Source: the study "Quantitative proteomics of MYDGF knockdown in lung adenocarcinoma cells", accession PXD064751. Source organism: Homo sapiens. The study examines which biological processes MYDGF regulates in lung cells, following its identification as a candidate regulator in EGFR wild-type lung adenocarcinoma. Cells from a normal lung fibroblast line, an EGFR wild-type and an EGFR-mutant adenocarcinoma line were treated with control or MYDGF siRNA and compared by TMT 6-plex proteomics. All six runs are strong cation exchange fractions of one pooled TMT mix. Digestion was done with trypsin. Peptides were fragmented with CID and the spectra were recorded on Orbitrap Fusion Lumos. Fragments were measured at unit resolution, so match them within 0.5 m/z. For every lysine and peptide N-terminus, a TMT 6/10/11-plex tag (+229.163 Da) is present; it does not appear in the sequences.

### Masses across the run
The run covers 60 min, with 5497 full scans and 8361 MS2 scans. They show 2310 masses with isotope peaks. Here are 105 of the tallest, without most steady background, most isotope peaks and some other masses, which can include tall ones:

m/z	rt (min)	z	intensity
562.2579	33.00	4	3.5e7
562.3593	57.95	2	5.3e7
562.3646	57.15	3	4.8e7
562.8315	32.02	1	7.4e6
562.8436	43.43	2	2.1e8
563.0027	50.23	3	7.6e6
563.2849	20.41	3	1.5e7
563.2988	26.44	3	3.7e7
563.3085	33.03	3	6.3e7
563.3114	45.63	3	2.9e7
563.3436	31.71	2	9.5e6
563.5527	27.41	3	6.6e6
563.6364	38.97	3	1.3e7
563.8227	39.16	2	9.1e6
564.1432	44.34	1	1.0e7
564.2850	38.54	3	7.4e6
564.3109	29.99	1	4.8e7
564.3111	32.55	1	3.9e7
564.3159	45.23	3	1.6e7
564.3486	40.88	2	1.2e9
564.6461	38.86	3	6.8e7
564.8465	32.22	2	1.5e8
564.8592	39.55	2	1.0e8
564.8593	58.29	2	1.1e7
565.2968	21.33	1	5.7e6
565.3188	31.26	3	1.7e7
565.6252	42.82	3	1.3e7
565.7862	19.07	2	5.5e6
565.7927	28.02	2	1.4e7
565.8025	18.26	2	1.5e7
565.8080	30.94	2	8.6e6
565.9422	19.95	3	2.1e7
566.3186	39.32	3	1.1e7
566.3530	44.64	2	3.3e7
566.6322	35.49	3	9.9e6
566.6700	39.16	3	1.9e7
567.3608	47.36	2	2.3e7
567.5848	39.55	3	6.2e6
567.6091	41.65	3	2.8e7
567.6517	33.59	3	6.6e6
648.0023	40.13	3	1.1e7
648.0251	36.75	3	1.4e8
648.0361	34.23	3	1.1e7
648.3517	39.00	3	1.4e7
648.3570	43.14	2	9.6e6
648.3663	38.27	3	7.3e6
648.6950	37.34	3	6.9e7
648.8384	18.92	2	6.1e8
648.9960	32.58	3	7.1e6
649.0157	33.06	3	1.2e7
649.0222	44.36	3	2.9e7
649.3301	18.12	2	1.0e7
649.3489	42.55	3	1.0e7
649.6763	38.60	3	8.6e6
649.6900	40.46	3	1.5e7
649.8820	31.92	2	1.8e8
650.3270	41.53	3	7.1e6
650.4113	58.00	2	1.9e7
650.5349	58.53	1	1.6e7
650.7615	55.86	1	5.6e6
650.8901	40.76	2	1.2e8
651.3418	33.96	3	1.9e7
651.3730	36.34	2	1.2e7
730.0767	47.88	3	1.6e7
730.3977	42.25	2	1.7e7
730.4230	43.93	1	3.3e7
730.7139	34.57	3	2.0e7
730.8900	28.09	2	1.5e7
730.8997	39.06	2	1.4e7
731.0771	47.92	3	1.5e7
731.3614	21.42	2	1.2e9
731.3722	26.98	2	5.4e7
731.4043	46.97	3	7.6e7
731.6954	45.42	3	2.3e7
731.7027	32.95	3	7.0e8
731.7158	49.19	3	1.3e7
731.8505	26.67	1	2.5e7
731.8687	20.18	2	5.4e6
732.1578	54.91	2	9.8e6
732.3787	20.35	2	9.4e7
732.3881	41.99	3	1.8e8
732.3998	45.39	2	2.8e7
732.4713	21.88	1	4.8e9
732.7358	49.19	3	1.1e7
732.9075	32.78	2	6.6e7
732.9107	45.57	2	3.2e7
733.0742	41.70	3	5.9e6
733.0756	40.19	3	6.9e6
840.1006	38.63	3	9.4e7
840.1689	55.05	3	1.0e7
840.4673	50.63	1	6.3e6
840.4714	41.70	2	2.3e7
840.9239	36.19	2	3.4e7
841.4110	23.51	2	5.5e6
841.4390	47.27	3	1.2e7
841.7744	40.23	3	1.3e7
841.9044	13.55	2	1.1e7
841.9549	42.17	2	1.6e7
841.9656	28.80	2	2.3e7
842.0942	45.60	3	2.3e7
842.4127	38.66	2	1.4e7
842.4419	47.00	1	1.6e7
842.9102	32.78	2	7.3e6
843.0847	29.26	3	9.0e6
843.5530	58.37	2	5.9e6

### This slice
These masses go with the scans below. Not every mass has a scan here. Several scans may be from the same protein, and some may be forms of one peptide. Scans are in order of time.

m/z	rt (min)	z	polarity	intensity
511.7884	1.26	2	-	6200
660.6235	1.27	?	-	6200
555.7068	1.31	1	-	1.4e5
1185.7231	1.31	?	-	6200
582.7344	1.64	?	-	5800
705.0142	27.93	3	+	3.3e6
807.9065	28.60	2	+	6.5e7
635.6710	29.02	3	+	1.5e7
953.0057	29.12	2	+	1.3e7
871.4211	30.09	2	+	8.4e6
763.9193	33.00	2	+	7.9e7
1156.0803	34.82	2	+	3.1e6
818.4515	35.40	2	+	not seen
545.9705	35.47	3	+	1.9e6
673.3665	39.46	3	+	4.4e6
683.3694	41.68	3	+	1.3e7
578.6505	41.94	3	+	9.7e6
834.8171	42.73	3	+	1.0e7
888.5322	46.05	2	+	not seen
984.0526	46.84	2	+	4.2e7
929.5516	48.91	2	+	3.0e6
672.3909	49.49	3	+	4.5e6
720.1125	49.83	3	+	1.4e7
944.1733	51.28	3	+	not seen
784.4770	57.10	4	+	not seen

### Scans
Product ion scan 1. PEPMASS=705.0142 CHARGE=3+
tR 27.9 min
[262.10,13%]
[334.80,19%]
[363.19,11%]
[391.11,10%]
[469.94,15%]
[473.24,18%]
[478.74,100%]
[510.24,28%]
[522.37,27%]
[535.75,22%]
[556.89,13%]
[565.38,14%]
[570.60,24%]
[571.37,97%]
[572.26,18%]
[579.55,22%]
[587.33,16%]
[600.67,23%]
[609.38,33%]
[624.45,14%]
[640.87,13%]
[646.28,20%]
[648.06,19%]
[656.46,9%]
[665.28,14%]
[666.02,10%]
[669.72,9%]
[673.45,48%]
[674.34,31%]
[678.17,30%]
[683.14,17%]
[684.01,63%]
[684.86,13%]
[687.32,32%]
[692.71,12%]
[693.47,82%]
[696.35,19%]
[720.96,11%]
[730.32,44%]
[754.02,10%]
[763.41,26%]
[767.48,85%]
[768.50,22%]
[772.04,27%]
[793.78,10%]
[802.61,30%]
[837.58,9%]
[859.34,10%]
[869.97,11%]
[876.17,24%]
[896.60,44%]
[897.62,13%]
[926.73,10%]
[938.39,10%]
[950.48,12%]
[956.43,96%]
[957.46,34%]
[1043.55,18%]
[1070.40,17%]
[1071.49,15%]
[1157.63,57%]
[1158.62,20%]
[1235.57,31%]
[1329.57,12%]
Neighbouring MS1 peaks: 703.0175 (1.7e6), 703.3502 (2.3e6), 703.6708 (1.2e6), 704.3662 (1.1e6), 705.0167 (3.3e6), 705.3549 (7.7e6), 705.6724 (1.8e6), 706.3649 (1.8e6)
Likeliest peptide: LEVPVEM[Oxidation]NPEGYM[Oxidation]TSR, probability 0.99
Fragment annotation:
262.10	y2
363.19	y3
510.24	y4
673.45	y5
730.32	y6
859.34	y7
956.43	y8
478.74	y8(2+)
1070.40	y9
535.75	y9(2+)
609.38	y10(2+)
772.04	y13(2+)
571.37	b3
767.48	b5
896.60	b6
1043.55	b7
1157.63	b8
579.55	b8(2+)
692.71	b10(2+)
720.96	b11(2+)
802.61	b12(2+)
876.17	b13(2+)
926.73	b14(2+)
938.39	y8-H2O
1329.57	y11-NH3
572.26	b3 13C
768.50	b5 13C
897.62	b6 13C
957.46	y8 13C
1158.62	b8 13C

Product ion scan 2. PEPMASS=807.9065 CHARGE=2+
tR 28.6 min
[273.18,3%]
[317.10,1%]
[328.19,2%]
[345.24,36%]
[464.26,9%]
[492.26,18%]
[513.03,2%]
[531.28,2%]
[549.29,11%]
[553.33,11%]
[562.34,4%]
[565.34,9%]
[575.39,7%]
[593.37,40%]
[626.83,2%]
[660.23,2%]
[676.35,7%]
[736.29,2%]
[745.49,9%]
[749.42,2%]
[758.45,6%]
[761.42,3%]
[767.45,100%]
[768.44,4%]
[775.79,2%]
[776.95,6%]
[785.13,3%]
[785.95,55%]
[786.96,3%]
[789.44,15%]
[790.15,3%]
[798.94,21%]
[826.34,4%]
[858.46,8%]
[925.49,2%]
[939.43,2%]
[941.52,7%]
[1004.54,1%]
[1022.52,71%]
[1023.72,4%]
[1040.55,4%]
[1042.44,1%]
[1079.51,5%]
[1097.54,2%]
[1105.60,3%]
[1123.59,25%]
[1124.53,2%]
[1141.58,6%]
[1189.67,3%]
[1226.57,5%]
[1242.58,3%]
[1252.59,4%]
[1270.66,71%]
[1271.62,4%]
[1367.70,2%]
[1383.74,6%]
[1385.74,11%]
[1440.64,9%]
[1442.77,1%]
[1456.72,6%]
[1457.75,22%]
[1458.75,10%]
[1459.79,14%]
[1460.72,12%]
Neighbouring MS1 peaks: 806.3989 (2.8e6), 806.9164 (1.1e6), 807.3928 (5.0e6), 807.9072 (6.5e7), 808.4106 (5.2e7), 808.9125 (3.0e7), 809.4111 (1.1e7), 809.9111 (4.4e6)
Likeliest peptide: none found

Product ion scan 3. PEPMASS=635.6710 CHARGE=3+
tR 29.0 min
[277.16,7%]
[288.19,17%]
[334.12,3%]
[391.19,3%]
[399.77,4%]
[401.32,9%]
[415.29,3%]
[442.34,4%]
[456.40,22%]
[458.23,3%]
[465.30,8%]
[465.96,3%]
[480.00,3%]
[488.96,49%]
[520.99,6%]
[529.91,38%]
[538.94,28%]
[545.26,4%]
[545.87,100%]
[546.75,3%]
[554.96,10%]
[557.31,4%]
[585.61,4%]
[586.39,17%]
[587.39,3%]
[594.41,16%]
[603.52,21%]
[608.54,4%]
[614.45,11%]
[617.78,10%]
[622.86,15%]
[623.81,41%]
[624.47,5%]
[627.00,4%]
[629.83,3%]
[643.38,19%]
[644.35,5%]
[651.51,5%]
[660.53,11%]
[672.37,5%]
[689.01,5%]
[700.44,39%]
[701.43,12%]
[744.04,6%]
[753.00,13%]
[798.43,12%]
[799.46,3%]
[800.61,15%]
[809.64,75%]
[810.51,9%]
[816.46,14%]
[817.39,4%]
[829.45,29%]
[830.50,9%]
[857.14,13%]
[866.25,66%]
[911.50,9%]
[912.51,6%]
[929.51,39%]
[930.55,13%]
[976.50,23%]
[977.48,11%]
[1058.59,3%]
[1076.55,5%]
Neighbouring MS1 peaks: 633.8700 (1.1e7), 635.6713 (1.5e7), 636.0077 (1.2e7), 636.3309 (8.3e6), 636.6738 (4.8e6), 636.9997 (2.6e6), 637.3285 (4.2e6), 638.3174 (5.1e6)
Likeliest peptide: VEVDGSIM[Oxidation]EGGGQILR, probability 0.99
Fragment annotation:
288.19	y2
401.32	y3
586.39	y5
643.38	y6
700.44	y7
829.45	y8
415.29	y8(2+)
976.50	y9
488.96	y9(2+)
545.26	y10(2+)
617.78	y12(2+)
458.23	b2
557.31	b3
672.37	b4
816.46	b6
929.51	b7
1076.55	b8
538.94	b8(2+)
603.52	b9(2+)
660.53	b11(2+)
689.01	b12(2+)
753.00	b13(2+)
809.64	b14(2+)
866.25	b15(2+)
798.43	b6-H2O
911.50	b7-H2O
1058.59	b8-H2O
529.91	b8-H2O(2+)
594.41	b9-H2O(2+)
622.86	b10-H2O(2+)
800.61	b14-H2O(2+)
857.14	b15-H2O(2+)
587.39	y5 13C
799.46	b6-H2O 13C
817.39	b6 13C
830.50	y8 13C
912.51	b7-H2O 13C
930.55	b7 13C
977.48	y9 13C

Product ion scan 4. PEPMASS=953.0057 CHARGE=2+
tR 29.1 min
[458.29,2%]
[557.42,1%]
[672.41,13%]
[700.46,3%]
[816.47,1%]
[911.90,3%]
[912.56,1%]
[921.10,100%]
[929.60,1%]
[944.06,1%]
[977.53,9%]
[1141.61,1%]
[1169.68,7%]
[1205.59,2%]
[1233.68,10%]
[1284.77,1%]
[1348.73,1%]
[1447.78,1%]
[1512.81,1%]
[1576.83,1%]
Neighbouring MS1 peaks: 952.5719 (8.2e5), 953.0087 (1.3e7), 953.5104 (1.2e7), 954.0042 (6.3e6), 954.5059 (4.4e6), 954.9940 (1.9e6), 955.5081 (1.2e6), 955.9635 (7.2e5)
The same neutral mass as scan 3, in a different charge state and at about the same time. Shared peaks include that scan's b2, b3, b4, b6, b7 and y7.
Likeliest peptide: VEVDGSIM[Oxidation]EGGGQILR, probability 0.90
Fragment annotation:
700.46	y7
1233.68	y12
458.29	b2
557.42	b3
672.41	b4
816.47	b6
929.60	b7
1205.59	b9

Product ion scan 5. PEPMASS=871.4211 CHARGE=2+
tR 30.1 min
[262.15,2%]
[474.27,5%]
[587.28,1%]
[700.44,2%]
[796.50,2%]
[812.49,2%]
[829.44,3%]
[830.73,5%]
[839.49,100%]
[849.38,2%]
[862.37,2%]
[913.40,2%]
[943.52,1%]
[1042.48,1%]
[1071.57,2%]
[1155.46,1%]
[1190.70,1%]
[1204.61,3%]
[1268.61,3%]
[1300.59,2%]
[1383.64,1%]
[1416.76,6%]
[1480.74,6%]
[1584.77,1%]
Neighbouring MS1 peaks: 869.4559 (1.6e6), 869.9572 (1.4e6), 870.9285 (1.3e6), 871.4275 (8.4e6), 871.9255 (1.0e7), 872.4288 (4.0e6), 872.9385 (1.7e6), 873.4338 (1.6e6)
Likeliest peptide: EDILENQFM[Oxidation]DSR, probability 0.99
Fragment annotation:
262.15	y2
913.40	y7
1042.48	y8
1268.61	y10
1383.64	y11
474.27	b2
700.44	b4
829.44	b5
943.52	b6
1071.57	b7
1480.74	b10

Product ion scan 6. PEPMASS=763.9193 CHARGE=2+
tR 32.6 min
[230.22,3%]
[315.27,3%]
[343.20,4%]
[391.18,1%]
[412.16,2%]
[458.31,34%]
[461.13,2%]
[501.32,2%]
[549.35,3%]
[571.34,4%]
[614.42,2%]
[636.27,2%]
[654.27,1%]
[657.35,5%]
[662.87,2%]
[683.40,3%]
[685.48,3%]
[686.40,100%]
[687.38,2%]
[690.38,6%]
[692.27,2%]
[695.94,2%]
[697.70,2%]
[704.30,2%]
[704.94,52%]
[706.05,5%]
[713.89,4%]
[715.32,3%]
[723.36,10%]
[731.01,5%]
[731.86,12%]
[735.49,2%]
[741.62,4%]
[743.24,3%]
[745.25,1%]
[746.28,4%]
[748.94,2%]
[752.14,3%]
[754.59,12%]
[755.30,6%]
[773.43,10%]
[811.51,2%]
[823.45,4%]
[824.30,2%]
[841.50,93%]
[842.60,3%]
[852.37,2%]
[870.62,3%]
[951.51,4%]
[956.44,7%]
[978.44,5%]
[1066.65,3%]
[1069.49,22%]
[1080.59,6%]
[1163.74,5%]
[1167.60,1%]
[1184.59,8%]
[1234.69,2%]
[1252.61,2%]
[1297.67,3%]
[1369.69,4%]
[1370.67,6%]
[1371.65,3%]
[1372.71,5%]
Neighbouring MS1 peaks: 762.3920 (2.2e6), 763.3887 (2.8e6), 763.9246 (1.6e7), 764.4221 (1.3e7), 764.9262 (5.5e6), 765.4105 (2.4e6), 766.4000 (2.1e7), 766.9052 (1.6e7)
Likeliest peptide: LFATYMLDPAR, probability 0.90
Fragment annotation:
458.31	y4
571.34	y5
956.44	b6
1069.49	b7
315.27	a1
754.59	parent-H2O(2+)

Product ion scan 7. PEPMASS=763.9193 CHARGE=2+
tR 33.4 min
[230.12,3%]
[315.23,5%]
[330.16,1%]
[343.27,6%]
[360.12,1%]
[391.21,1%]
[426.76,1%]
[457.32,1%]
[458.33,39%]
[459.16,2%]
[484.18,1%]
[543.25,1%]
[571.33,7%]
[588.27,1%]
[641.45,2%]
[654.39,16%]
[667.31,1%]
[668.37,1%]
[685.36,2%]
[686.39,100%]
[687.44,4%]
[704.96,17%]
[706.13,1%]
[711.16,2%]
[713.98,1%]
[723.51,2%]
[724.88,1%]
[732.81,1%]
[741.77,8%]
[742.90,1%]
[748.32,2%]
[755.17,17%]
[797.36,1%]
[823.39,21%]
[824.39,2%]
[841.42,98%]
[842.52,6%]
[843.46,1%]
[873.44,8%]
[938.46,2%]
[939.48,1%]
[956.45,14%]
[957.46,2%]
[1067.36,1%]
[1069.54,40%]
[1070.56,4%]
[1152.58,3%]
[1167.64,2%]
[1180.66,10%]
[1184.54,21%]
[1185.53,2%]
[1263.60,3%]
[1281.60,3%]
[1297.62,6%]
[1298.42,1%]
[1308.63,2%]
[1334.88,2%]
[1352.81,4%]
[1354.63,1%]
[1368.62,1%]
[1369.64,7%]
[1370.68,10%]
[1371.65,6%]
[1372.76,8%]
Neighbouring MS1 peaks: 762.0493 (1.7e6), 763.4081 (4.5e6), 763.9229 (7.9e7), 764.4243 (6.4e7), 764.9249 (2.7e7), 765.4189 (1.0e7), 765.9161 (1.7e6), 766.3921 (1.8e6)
Same precursor as scan 6. The peaks in common include scan 6's b6, b7, y4 and y5.
Likeliest peptide: LFATYMLDPAR, probability 0.95
Fragment annotation:
458.33	y4
571.33	y5
956.45	b6
1069.54	b7
1281.60	b9
1352.81	b10
1263.60	b9-H2O
315.23	a1
1184.54	y10 or b8
755.17	parent-H2O(2+)
459.16	y4 13C
957.46	b6 13C
1070.56	b7 13C

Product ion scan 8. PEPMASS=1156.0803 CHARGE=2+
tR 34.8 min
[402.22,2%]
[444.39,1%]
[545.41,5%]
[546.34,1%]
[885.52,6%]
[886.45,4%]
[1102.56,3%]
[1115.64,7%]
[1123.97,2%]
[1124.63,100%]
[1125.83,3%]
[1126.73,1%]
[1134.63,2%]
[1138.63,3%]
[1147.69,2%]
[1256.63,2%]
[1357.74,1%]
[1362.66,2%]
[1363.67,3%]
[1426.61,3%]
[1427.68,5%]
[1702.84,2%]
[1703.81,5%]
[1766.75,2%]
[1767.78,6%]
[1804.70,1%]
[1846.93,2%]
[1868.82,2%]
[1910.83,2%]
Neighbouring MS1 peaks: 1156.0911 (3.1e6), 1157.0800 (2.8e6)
Likeliest peptide: TLTPAGDLQETFSGM[Oxidation]DQVR, probability 0.90
Fragment annotation:
402.22	y3
1426.61	y12
444.39	b2
545.41	b3
885.52	b7
546.34	b3 13C
886.45	b7 13C

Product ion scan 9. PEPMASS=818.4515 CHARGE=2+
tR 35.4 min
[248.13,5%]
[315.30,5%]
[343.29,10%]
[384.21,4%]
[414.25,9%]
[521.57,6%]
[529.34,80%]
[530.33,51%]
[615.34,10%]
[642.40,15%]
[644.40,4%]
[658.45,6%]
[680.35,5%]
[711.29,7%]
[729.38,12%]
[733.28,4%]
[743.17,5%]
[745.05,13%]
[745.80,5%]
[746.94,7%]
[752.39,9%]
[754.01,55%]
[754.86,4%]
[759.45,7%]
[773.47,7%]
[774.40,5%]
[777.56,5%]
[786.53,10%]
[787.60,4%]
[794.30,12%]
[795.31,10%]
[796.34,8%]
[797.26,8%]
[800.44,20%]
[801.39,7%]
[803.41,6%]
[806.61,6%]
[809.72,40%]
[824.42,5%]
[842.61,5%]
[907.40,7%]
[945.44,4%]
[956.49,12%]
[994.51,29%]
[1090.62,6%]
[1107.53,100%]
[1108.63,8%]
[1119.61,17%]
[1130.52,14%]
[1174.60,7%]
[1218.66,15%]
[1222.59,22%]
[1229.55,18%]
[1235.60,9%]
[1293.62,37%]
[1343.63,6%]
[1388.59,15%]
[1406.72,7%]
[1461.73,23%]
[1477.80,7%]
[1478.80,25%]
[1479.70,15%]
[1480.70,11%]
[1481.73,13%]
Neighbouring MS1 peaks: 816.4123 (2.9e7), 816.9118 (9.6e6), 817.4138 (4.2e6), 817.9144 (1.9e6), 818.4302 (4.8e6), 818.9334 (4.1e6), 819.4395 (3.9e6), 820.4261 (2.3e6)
Likeliest peptide: LADISINYVNER, probability 0.99
Fragment annotation:
680.35	y5
794.30	y6
907.40	y7
994.51	y8
1107.53	y9
1222.59	y10
1293.62	y11
343.29	b1
414.25	b2
529.34	b3
642.40	b4
729.38	b5
842.61	b6
956.49	b7
1119.61	b8
1218.66	b9
1461.73	b11
1090.62	y9-NH3
711.29	b5-H2O
824.42	b6-H2O
315.30	a1
809.72	parent-H2O(2+)
1108.63	y9 13C

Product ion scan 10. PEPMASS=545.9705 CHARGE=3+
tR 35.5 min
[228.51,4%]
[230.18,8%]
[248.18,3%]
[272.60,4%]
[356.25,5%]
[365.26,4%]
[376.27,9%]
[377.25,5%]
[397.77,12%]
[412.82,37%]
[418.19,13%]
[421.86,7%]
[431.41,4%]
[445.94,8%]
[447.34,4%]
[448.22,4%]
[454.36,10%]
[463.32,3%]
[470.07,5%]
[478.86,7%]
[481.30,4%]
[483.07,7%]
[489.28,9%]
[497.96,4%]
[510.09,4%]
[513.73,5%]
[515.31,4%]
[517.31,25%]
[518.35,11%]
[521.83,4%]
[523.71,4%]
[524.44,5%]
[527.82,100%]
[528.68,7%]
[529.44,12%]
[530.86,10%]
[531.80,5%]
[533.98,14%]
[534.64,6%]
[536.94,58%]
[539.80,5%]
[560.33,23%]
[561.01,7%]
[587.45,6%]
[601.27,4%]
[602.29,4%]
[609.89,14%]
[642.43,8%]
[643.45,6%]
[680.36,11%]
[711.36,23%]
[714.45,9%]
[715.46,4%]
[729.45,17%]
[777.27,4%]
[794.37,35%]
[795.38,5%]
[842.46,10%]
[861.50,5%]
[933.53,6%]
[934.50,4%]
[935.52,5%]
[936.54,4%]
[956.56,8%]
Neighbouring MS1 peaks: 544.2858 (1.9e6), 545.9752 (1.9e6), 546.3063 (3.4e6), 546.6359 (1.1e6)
Same neutral mass as scan 9, at another charge and at about the same time. The peaks in common include that scan's b3, b4, b5, b6, b7, y5 and y6.
Likeliest peptide: LADISINYVNER, probability 0.99
Fragment annotation:
418.19	y3
517.31	y4
680.36	y5
794.37	y6
397.77	y6(2+)
454.36	y7(2+)
497.96	y8(2+)
529.44	b3
642.43	b4
729.45	b5
842.46	b6
421.86	b6(2+)
956.56	b7
478.86	b7(2+)
560.33	b8(2+)
609.89	b9(2+)
711.36	b5-H2O
412.82	b6-H2O(2+)
518.35	y4 13C
795.38	y6 13C

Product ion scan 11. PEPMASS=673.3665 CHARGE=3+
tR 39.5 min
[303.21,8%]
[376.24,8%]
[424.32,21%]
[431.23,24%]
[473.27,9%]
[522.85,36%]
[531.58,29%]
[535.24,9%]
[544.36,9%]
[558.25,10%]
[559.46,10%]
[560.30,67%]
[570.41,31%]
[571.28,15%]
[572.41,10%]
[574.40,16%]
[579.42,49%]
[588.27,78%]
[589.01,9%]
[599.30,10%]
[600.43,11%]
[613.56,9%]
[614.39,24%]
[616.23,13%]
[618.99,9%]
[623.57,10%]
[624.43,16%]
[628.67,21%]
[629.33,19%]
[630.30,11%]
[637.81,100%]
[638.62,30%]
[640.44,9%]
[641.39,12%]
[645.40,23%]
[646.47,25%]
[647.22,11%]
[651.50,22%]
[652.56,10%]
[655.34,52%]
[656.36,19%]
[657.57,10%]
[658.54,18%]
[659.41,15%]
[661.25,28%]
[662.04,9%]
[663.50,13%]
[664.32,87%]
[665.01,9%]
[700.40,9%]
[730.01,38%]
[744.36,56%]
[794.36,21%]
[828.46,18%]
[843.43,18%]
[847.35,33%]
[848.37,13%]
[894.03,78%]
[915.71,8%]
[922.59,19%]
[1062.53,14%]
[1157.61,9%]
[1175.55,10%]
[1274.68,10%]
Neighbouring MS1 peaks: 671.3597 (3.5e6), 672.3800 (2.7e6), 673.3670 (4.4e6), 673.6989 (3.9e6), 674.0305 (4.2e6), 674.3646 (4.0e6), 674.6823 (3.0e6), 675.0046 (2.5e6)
Likeliest peptide: DLIEQSM[Oxidation]LVALEQAGR, probability 0.99
Fragment annotation:
303.21	y3
431.23	y4
560.30	y5
744.36	y7
843.43	y8
700.40	b4
828.46	b5
1062.53	b7
1175.55	b8
588.27	b8(2+)
1274.68	b9
637.81	b9(2+)
730.01	b11(2+)
794.36	b12(2+)
894.03	b14(2+)
922.59	b15(2+)
1157.61	b8-H2O
579.42	b8-H2O(2+)
664.32	b10-H2O(2+)

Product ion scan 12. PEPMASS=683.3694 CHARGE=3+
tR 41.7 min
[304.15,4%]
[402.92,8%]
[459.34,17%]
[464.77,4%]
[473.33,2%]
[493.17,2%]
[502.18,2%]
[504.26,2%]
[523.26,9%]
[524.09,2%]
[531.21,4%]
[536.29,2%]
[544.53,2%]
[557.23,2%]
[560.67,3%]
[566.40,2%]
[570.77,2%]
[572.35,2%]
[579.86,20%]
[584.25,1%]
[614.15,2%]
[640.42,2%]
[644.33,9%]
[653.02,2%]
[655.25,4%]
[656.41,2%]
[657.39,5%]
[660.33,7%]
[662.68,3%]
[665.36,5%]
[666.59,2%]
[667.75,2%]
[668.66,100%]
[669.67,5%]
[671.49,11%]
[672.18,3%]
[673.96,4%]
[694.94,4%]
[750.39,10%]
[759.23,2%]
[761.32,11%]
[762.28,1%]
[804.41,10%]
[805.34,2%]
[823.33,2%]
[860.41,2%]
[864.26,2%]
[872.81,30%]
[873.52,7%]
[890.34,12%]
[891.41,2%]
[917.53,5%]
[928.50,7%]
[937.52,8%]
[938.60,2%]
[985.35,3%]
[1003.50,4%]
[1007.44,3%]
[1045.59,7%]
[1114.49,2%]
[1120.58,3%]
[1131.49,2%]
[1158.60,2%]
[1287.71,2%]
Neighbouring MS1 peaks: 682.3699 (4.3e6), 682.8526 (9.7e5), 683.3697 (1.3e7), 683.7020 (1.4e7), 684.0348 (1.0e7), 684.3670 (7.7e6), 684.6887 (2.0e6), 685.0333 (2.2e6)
Likeliest peptide: NAELFLQLETEQVER, probability 0.99
Fragment annotation:
304.15	y2
531.21	y4
660.33	y5
761.32	y6
890.34	y7
1003.50	y8
1131.49	y9
566.40	y9(2+)
657.39	b4
804.41	b5
917.53	b6
459.34	b6(2+)
1045.59	b7
523.26	b7(2+)
1158.60	b8
579.86	b8(2+)
1287.71	b9
644.33	b9(2+)
694.94	b10(2+)
823.33	b12(2+)
872.81	b13(2+)
937.52	b14(2+)
557.23	y9-H2O(2+)
750.39	b11-H2O(2+)
928.50	b14-H2O(2+)
762.28	y6 13C
805.34	b5 13C
891.41	y7 13C

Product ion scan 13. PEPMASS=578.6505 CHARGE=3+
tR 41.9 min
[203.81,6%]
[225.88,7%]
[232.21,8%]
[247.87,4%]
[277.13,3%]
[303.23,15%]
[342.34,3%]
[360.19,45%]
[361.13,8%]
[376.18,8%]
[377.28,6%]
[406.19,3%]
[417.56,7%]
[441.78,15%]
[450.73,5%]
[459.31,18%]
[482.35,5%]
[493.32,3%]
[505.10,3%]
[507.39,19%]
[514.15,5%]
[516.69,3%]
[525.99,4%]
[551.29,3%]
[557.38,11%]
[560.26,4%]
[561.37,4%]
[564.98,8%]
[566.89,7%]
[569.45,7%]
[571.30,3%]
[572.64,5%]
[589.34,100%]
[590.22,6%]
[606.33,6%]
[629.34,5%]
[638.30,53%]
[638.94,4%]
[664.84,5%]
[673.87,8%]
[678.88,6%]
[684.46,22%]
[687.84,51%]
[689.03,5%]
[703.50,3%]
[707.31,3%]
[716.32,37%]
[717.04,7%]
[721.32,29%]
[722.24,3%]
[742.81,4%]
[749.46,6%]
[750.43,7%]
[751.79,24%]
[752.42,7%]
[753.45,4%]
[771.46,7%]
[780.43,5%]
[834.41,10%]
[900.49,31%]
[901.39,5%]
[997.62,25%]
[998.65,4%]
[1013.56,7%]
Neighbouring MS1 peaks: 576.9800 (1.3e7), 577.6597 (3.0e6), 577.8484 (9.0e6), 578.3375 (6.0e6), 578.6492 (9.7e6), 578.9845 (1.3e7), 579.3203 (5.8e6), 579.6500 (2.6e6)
Likeliest peptide: LLDISELDM[Oxidation]VGAGR, probability 0.99
Fragment annotation:
232.21	y2
303.23	y3
360.19	y4
459.31	y5
606.33	y6
721.32	y7
834.41	y8
482.35	y9(2+)
571.30	b3
684.46	b4
771.46	b5
900.49	b6
1013.56	b7
507.39	b7(2+)
638.30	b9(2+)
687.84	b10(2+)
716.32	b11(2+)
751.79	b12(2+)
780.43	b13(2+)
722.24	y7 13C
901.39	b6 13C

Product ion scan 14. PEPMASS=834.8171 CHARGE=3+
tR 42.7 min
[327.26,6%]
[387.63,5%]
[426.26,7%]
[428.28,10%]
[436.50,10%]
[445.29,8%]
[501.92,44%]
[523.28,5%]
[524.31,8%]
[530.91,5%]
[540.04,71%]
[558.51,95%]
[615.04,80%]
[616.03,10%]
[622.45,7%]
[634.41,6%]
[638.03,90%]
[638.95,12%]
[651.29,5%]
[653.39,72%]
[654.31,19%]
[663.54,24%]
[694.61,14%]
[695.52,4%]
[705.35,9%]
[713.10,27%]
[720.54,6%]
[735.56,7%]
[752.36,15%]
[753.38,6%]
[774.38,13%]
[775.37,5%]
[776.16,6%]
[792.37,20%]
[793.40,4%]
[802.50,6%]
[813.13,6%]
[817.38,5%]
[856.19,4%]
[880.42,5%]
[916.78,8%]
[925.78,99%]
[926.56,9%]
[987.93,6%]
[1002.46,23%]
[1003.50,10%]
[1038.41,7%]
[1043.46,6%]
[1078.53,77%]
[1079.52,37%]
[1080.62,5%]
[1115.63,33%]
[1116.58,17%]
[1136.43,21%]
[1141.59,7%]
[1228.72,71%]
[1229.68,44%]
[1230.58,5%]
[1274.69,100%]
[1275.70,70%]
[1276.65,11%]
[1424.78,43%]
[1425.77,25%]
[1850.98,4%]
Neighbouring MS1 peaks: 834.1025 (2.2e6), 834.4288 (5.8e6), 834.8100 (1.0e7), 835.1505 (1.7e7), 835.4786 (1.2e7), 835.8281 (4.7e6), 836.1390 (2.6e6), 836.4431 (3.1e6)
Likeliest peptide: EFQASPLLLPVPTQVPQPVGR, probability 0.99
Fragment annotation:
428.28	y4
653.39	y6
327.26	y6(2+)
752.36	y7
880.42	y8
1078.53	y10
540.04	y10(2+)
1274.69	y12
638.03	y12(2+)
694.61	y13(2+)
856.19	y16(2+)
634.41	b3
705.35	b4
792.37	b5
445.29	b6(2+)
1002.46	b7
501.92	b7(2+)
1115.63	b8
558.51	b8(2+)
1228.72	b9
615.04	b9(2+)
663.54	b10(2+)
1424.78	b11
713.10	b11(2+)
925.78	b15(2+)
1136.43	b19(2+)
530.91	y10-H2O(2+)
1850.98	y18-H2O
774.38	b5-H2O
654.31	y6 13C
753.38	y7 13C
793.40	b5 13C
1003.50	b7 13C
1079.52	y10 13C
1116.58	b8 13C
1229.68	b9 13C
1275.70	y12 13C
1425.77	b11 13C

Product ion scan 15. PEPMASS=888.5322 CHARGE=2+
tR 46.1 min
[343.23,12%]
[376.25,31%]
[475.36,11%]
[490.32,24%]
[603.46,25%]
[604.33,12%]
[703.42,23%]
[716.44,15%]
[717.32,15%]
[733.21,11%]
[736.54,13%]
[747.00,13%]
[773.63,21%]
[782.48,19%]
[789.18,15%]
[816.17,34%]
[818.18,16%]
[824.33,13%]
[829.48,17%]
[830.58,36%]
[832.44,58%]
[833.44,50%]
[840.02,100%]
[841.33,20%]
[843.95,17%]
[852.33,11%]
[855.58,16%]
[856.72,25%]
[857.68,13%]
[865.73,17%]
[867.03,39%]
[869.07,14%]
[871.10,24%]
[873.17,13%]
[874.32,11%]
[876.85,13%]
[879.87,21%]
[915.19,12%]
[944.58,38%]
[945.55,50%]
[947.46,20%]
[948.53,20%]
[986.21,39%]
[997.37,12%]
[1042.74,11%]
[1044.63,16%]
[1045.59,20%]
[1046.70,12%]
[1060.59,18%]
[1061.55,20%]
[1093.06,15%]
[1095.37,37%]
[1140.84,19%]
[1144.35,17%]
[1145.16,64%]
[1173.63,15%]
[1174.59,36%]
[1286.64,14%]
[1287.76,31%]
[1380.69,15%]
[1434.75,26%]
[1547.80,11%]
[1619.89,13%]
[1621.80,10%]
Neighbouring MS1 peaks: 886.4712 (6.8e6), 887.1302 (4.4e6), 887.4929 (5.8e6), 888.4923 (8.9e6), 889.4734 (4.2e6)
Likeliest peptide: LFILLDTGTTPVTR, probability 0.99
Fragment annotation:
832.44	y8
947.46	y9
1060.59	y10
1173.63	y11
1286.64	y12
343.23	b1
490.32	b2
603.46	b3
716.44	b4
829.48	b5
944.58	b6
1045.59	b7
604.33	b3 13C
1046.70	b7 13C

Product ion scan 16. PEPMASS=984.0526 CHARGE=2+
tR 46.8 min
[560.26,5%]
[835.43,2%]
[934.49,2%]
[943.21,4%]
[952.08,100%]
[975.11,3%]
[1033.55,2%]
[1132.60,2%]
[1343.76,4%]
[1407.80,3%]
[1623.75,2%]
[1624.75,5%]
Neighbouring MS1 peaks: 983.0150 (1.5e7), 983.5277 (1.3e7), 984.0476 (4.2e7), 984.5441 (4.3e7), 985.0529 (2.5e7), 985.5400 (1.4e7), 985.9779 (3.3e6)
Likeliest peptide: TNDQM[Oxidation]VVVYLASLIR, probability 0.90
Fragment annotation:
1407.80	y12
560.26	b3
975.11	parent-H2O(2+)

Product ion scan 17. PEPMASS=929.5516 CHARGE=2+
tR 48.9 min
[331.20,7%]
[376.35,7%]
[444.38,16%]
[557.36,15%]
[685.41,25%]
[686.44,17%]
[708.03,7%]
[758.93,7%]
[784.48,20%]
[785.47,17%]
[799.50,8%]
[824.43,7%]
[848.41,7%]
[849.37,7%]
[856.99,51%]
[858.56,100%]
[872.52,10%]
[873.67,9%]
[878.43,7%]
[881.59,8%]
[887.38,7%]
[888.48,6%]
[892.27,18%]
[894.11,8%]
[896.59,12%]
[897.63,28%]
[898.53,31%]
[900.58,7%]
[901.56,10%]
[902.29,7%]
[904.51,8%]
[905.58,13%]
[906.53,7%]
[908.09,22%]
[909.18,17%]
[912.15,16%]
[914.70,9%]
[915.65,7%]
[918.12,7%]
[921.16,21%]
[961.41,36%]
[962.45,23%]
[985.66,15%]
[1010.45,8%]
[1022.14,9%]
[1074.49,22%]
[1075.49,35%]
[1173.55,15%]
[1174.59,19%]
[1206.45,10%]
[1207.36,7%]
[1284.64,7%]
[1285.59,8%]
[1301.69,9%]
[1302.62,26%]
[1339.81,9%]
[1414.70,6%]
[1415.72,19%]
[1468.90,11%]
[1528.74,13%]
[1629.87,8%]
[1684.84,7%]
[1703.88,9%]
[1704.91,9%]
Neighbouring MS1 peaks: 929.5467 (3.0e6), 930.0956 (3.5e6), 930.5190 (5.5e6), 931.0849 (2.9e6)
Likeliest peptide: TLLQVLGGTILESER, probability 0.99
Fragment annotation:
904.51	y8
961.41	y9
1074.49	y10
1173.55	y11
1301.69	y12
1414.70	y13
708.03	y13(2+)
331.20	b1
444.38	b2
557.36	b3
685.41	b4
784.48	b5
897.63	b6
887.38	y8-NH3
1284.64	y12-NH3
962.45	y9 13C

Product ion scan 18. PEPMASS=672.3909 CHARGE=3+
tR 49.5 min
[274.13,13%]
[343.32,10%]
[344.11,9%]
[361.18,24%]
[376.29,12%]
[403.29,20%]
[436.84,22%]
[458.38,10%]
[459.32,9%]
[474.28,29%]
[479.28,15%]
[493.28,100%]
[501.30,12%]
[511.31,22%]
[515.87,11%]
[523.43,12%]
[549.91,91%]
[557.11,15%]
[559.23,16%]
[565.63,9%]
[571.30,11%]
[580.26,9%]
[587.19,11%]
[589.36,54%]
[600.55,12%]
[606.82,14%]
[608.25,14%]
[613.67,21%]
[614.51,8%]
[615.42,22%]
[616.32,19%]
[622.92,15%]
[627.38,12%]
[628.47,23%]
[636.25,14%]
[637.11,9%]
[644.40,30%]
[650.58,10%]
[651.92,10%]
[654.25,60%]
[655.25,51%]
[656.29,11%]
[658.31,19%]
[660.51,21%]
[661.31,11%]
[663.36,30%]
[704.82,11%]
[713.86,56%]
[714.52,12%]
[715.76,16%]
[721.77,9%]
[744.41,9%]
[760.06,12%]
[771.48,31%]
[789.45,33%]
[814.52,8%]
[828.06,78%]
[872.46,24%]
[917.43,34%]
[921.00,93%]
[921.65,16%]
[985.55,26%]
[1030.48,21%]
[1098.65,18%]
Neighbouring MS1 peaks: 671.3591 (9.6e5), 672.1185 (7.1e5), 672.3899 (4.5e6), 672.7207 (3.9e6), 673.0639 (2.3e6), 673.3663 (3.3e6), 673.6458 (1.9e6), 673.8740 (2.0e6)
Likeliest peptide: LSSVQQILQLSDLWR, probability 0.99
Fragment annotation:
361.18	y2
474.28	y3
589.36	y4
789.45	y6
917.43	y7
1030.48	y8
515.87	y8(2+)
636.25	y10(2+)
343.32	b1
744.41	b5
872.46	b6
985.55	b7
493.28	b7(2+)
1098.65	b8
549.91	b8(2+)
713.86	b11(2+)
771.48	b12(2+)
828.06	b13(2+)
921.00	b14(2+)
571.30	y4-H2O
658.31	y5-H2O

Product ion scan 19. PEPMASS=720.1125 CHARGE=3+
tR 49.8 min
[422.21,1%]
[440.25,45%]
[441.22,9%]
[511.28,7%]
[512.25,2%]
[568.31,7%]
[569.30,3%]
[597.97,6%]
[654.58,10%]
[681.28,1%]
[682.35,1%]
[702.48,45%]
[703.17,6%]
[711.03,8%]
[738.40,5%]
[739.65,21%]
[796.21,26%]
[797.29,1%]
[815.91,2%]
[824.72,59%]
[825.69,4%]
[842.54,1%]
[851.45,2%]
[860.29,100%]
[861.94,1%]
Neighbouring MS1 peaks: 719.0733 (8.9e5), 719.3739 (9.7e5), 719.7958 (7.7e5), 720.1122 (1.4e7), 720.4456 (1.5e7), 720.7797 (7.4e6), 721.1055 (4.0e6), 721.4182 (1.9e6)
Likeliest peptide: LVALSEPALALLGLGAPPAR, probability 0.90
Fragment annotation:
440.25	y4
511.28	y5
568.31	y6
738.40	y8
851.45	y9
842.54	b6
597.97	b10(2+)
654.58	b11(2+)
711.03	b12(2+)
739.65	b13(2+)
796.21	b14(2+)
824.72	b15(2+)
860.29	b16(2+)
441.22	y4 13C
512.25	y5 13C
569.30	y6 13C

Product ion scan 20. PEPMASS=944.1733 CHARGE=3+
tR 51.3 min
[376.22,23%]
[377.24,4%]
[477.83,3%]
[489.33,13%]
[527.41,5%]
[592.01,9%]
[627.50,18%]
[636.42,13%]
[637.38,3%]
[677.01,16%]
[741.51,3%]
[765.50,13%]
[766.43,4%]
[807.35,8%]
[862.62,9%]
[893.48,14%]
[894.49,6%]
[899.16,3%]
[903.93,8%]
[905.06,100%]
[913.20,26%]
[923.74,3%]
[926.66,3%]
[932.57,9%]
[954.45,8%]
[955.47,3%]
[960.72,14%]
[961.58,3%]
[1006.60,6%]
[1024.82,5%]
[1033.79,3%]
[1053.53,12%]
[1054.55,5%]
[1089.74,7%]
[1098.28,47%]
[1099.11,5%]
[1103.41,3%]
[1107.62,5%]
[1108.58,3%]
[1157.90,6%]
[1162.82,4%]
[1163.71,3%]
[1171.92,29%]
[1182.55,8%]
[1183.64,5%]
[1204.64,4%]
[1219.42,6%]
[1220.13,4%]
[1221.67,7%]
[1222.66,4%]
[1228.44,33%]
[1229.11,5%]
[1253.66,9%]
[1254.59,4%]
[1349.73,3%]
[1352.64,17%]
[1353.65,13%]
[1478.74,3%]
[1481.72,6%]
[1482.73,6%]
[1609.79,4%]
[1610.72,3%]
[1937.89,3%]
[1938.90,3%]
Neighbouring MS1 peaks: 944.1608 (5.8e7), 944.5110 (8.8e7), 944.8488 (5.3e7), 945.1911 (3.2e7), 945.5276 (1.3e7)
Likeliest peptide: GDYELFVEAVEQNTLQEFLK, probability 0.99
Fragment annotation:
376.22	y1
489.33	y2
636.42	y3
765.50	y4
893.48	y5
1006.60	y6
1107.62	y7
1221.67	y8
1349.73	y9
1478.74	y10
807.35	b5
954.45	b6
1053.53	b7
1182.55	b8
592.01	b8(2+)
1253.66	b9
627.50	b9(2+)
1352.64	b10
677.01	b10(2+)
1481.72	b11
741.51	b11(2+)
1609.79	b12
862.62	b13(2+)
913.20	b14(2+)
1937.89	b15
1098.28	b17(2+)
1171.92	b18(2+)
1228.44	b19(2+)
1204.64	y8-NH3
903.93	b14-H2O(2+)
960.72	b15-H2O(2+)
377.24	y1 13C
637.38	y3 13C
766.43	y4 13C
894.49	y5 13C
955.47	b6 13C
1054.55	b7 13C
1108.58	y7 13C
1183.64	b8 13C
1222.66	y8 13C
1254.59	b9 13C
1353.65	b10 13C
1482.73	b11 13C
1610.72	b12 13C
1938.90	b15 13C

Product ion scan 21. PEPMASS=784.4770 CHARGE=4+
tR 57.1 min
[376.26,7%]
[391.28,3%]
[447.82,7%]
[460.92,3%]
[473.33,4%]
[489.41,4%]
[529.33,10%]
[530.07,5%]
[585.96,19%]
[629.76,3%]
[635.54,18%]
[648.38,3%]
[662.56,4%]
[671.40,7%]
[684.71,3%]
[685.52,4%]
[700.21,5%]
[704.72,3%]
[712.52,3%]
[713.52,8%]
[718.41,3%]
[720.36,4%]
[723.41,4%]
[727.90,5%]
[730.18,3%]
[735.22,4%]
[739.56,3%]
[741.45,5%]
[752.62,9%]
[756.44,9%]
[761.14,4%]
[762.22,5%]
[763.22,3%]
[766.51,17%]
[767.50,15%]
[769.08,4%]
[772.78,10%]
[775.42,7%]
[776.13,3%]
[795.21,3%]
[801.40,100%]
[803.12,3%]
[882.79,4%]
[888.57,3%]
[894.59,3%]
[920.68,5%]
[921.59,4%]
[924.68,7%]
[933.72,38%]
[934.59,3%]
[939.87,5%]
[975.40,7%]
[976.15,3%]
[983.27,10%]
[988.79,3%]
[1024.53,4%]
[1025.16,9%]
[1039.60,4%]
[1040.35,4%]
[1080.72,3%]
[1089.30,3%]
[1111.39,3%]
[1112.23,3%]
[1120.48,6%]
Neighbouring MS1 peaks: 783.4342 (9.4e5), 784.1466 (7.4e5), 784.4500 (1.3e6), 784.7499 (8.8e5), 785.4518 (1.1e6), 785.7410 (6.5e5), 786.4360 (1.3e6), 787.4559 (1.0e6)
Likeliest peptide: AAQPALLYLVPFTLLPLLTM[Oxidation]AYLK, probability 0.90
Fragment annotation:
376.26	y1
489.41	y2
723.41	y4
933.72	y14(2+)
983.27	y15(2+)
894.59	b7
529.33	b8(2+)
585.96	b9(2+)
635.54	b10(2+) or y3-NH3

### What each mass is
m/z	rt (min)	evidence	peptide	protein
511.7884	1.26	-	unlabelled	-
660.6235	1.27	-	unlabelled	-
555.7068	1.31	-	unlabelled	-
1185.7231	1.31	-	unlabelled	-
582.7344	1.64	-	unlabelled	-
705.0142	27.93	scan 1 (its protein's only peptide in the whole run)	LEVPVEM[Oxidation]NPEGYM[Oxidation]TSR	BCAM (rests on one peptide)
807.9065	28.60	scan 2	unlabelled	-
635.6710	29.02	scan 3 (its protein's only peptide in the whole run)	VEVDGSIM[Oxidation]EGGGQILR	RTCA (rests on one peptide)
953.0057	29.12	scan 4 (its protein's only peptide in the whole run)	VEVDGSIM[Oxidation]EGGGQILR	RTCA (rests on one peptide)
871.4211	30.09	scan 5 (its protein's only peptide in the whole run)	EDILENQFM[Oxidation]DSR	GSTM2 (rests on one peptide)
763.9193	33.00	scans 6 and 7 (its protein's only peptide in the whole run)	LFATYMLDPAR	GUCY2D (rests on one peptide)
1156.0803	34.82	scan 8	TLTPAGDLQETFSGM[Oxidation]DQVR	PITRM1
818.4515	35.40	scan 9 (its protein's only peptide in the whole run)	LADISINYVNER	LTN1 (rests on one peptide)
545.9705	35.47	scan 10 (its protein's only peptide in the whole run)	LADISINYVNER	LTN1 (rests on one peptide)
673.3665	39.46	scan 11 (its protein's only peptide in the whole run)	DLIEQSM[Oxidation]LVALEQAGR	OTUD7B (rests on one peptide)
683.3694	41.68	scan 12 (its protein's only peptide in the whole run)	NAELFLQLETEQVER	SUDS3 (rests on one peptide)
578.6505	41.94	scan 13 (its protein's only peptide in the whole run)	LLDISELDM[Oxidation]VGAGR	NELFA (rests on one peptide)
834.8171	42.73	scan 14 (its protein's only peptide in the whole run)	EFQASPLLLPVPTQVPQPVGR	CCDC22 (rests on one peptide)
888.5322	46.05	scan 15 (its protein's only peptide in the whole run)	LFILLDTGTTPVTR	BTAF1 (rests on one peptide)
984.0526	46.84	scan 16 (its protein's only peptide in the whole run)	TNDQM[Oxidation]VVVYLASLIR	PSMD7 (rests on one peptide)
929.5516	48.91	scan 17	TLLQVLGGTILESER	NOP9
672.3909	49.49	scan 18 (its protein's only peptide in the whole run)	LSSVQQILQLSDLWR	KIAA2013 (rests on one peptide)
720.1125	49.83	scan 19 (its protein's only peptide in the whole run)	LVALSEPALALLGLGAPPAR	SELENOO (rests on one peptide)
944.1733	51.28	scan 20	GDYELFVEAVEQNTLQEFLK	SH3BGRL3
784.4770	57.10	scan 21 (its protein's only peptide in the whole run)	AAQPALLYLVPFTLLPLLTM[Oxidation]AYLK	SPPL3 (rests on one peptide)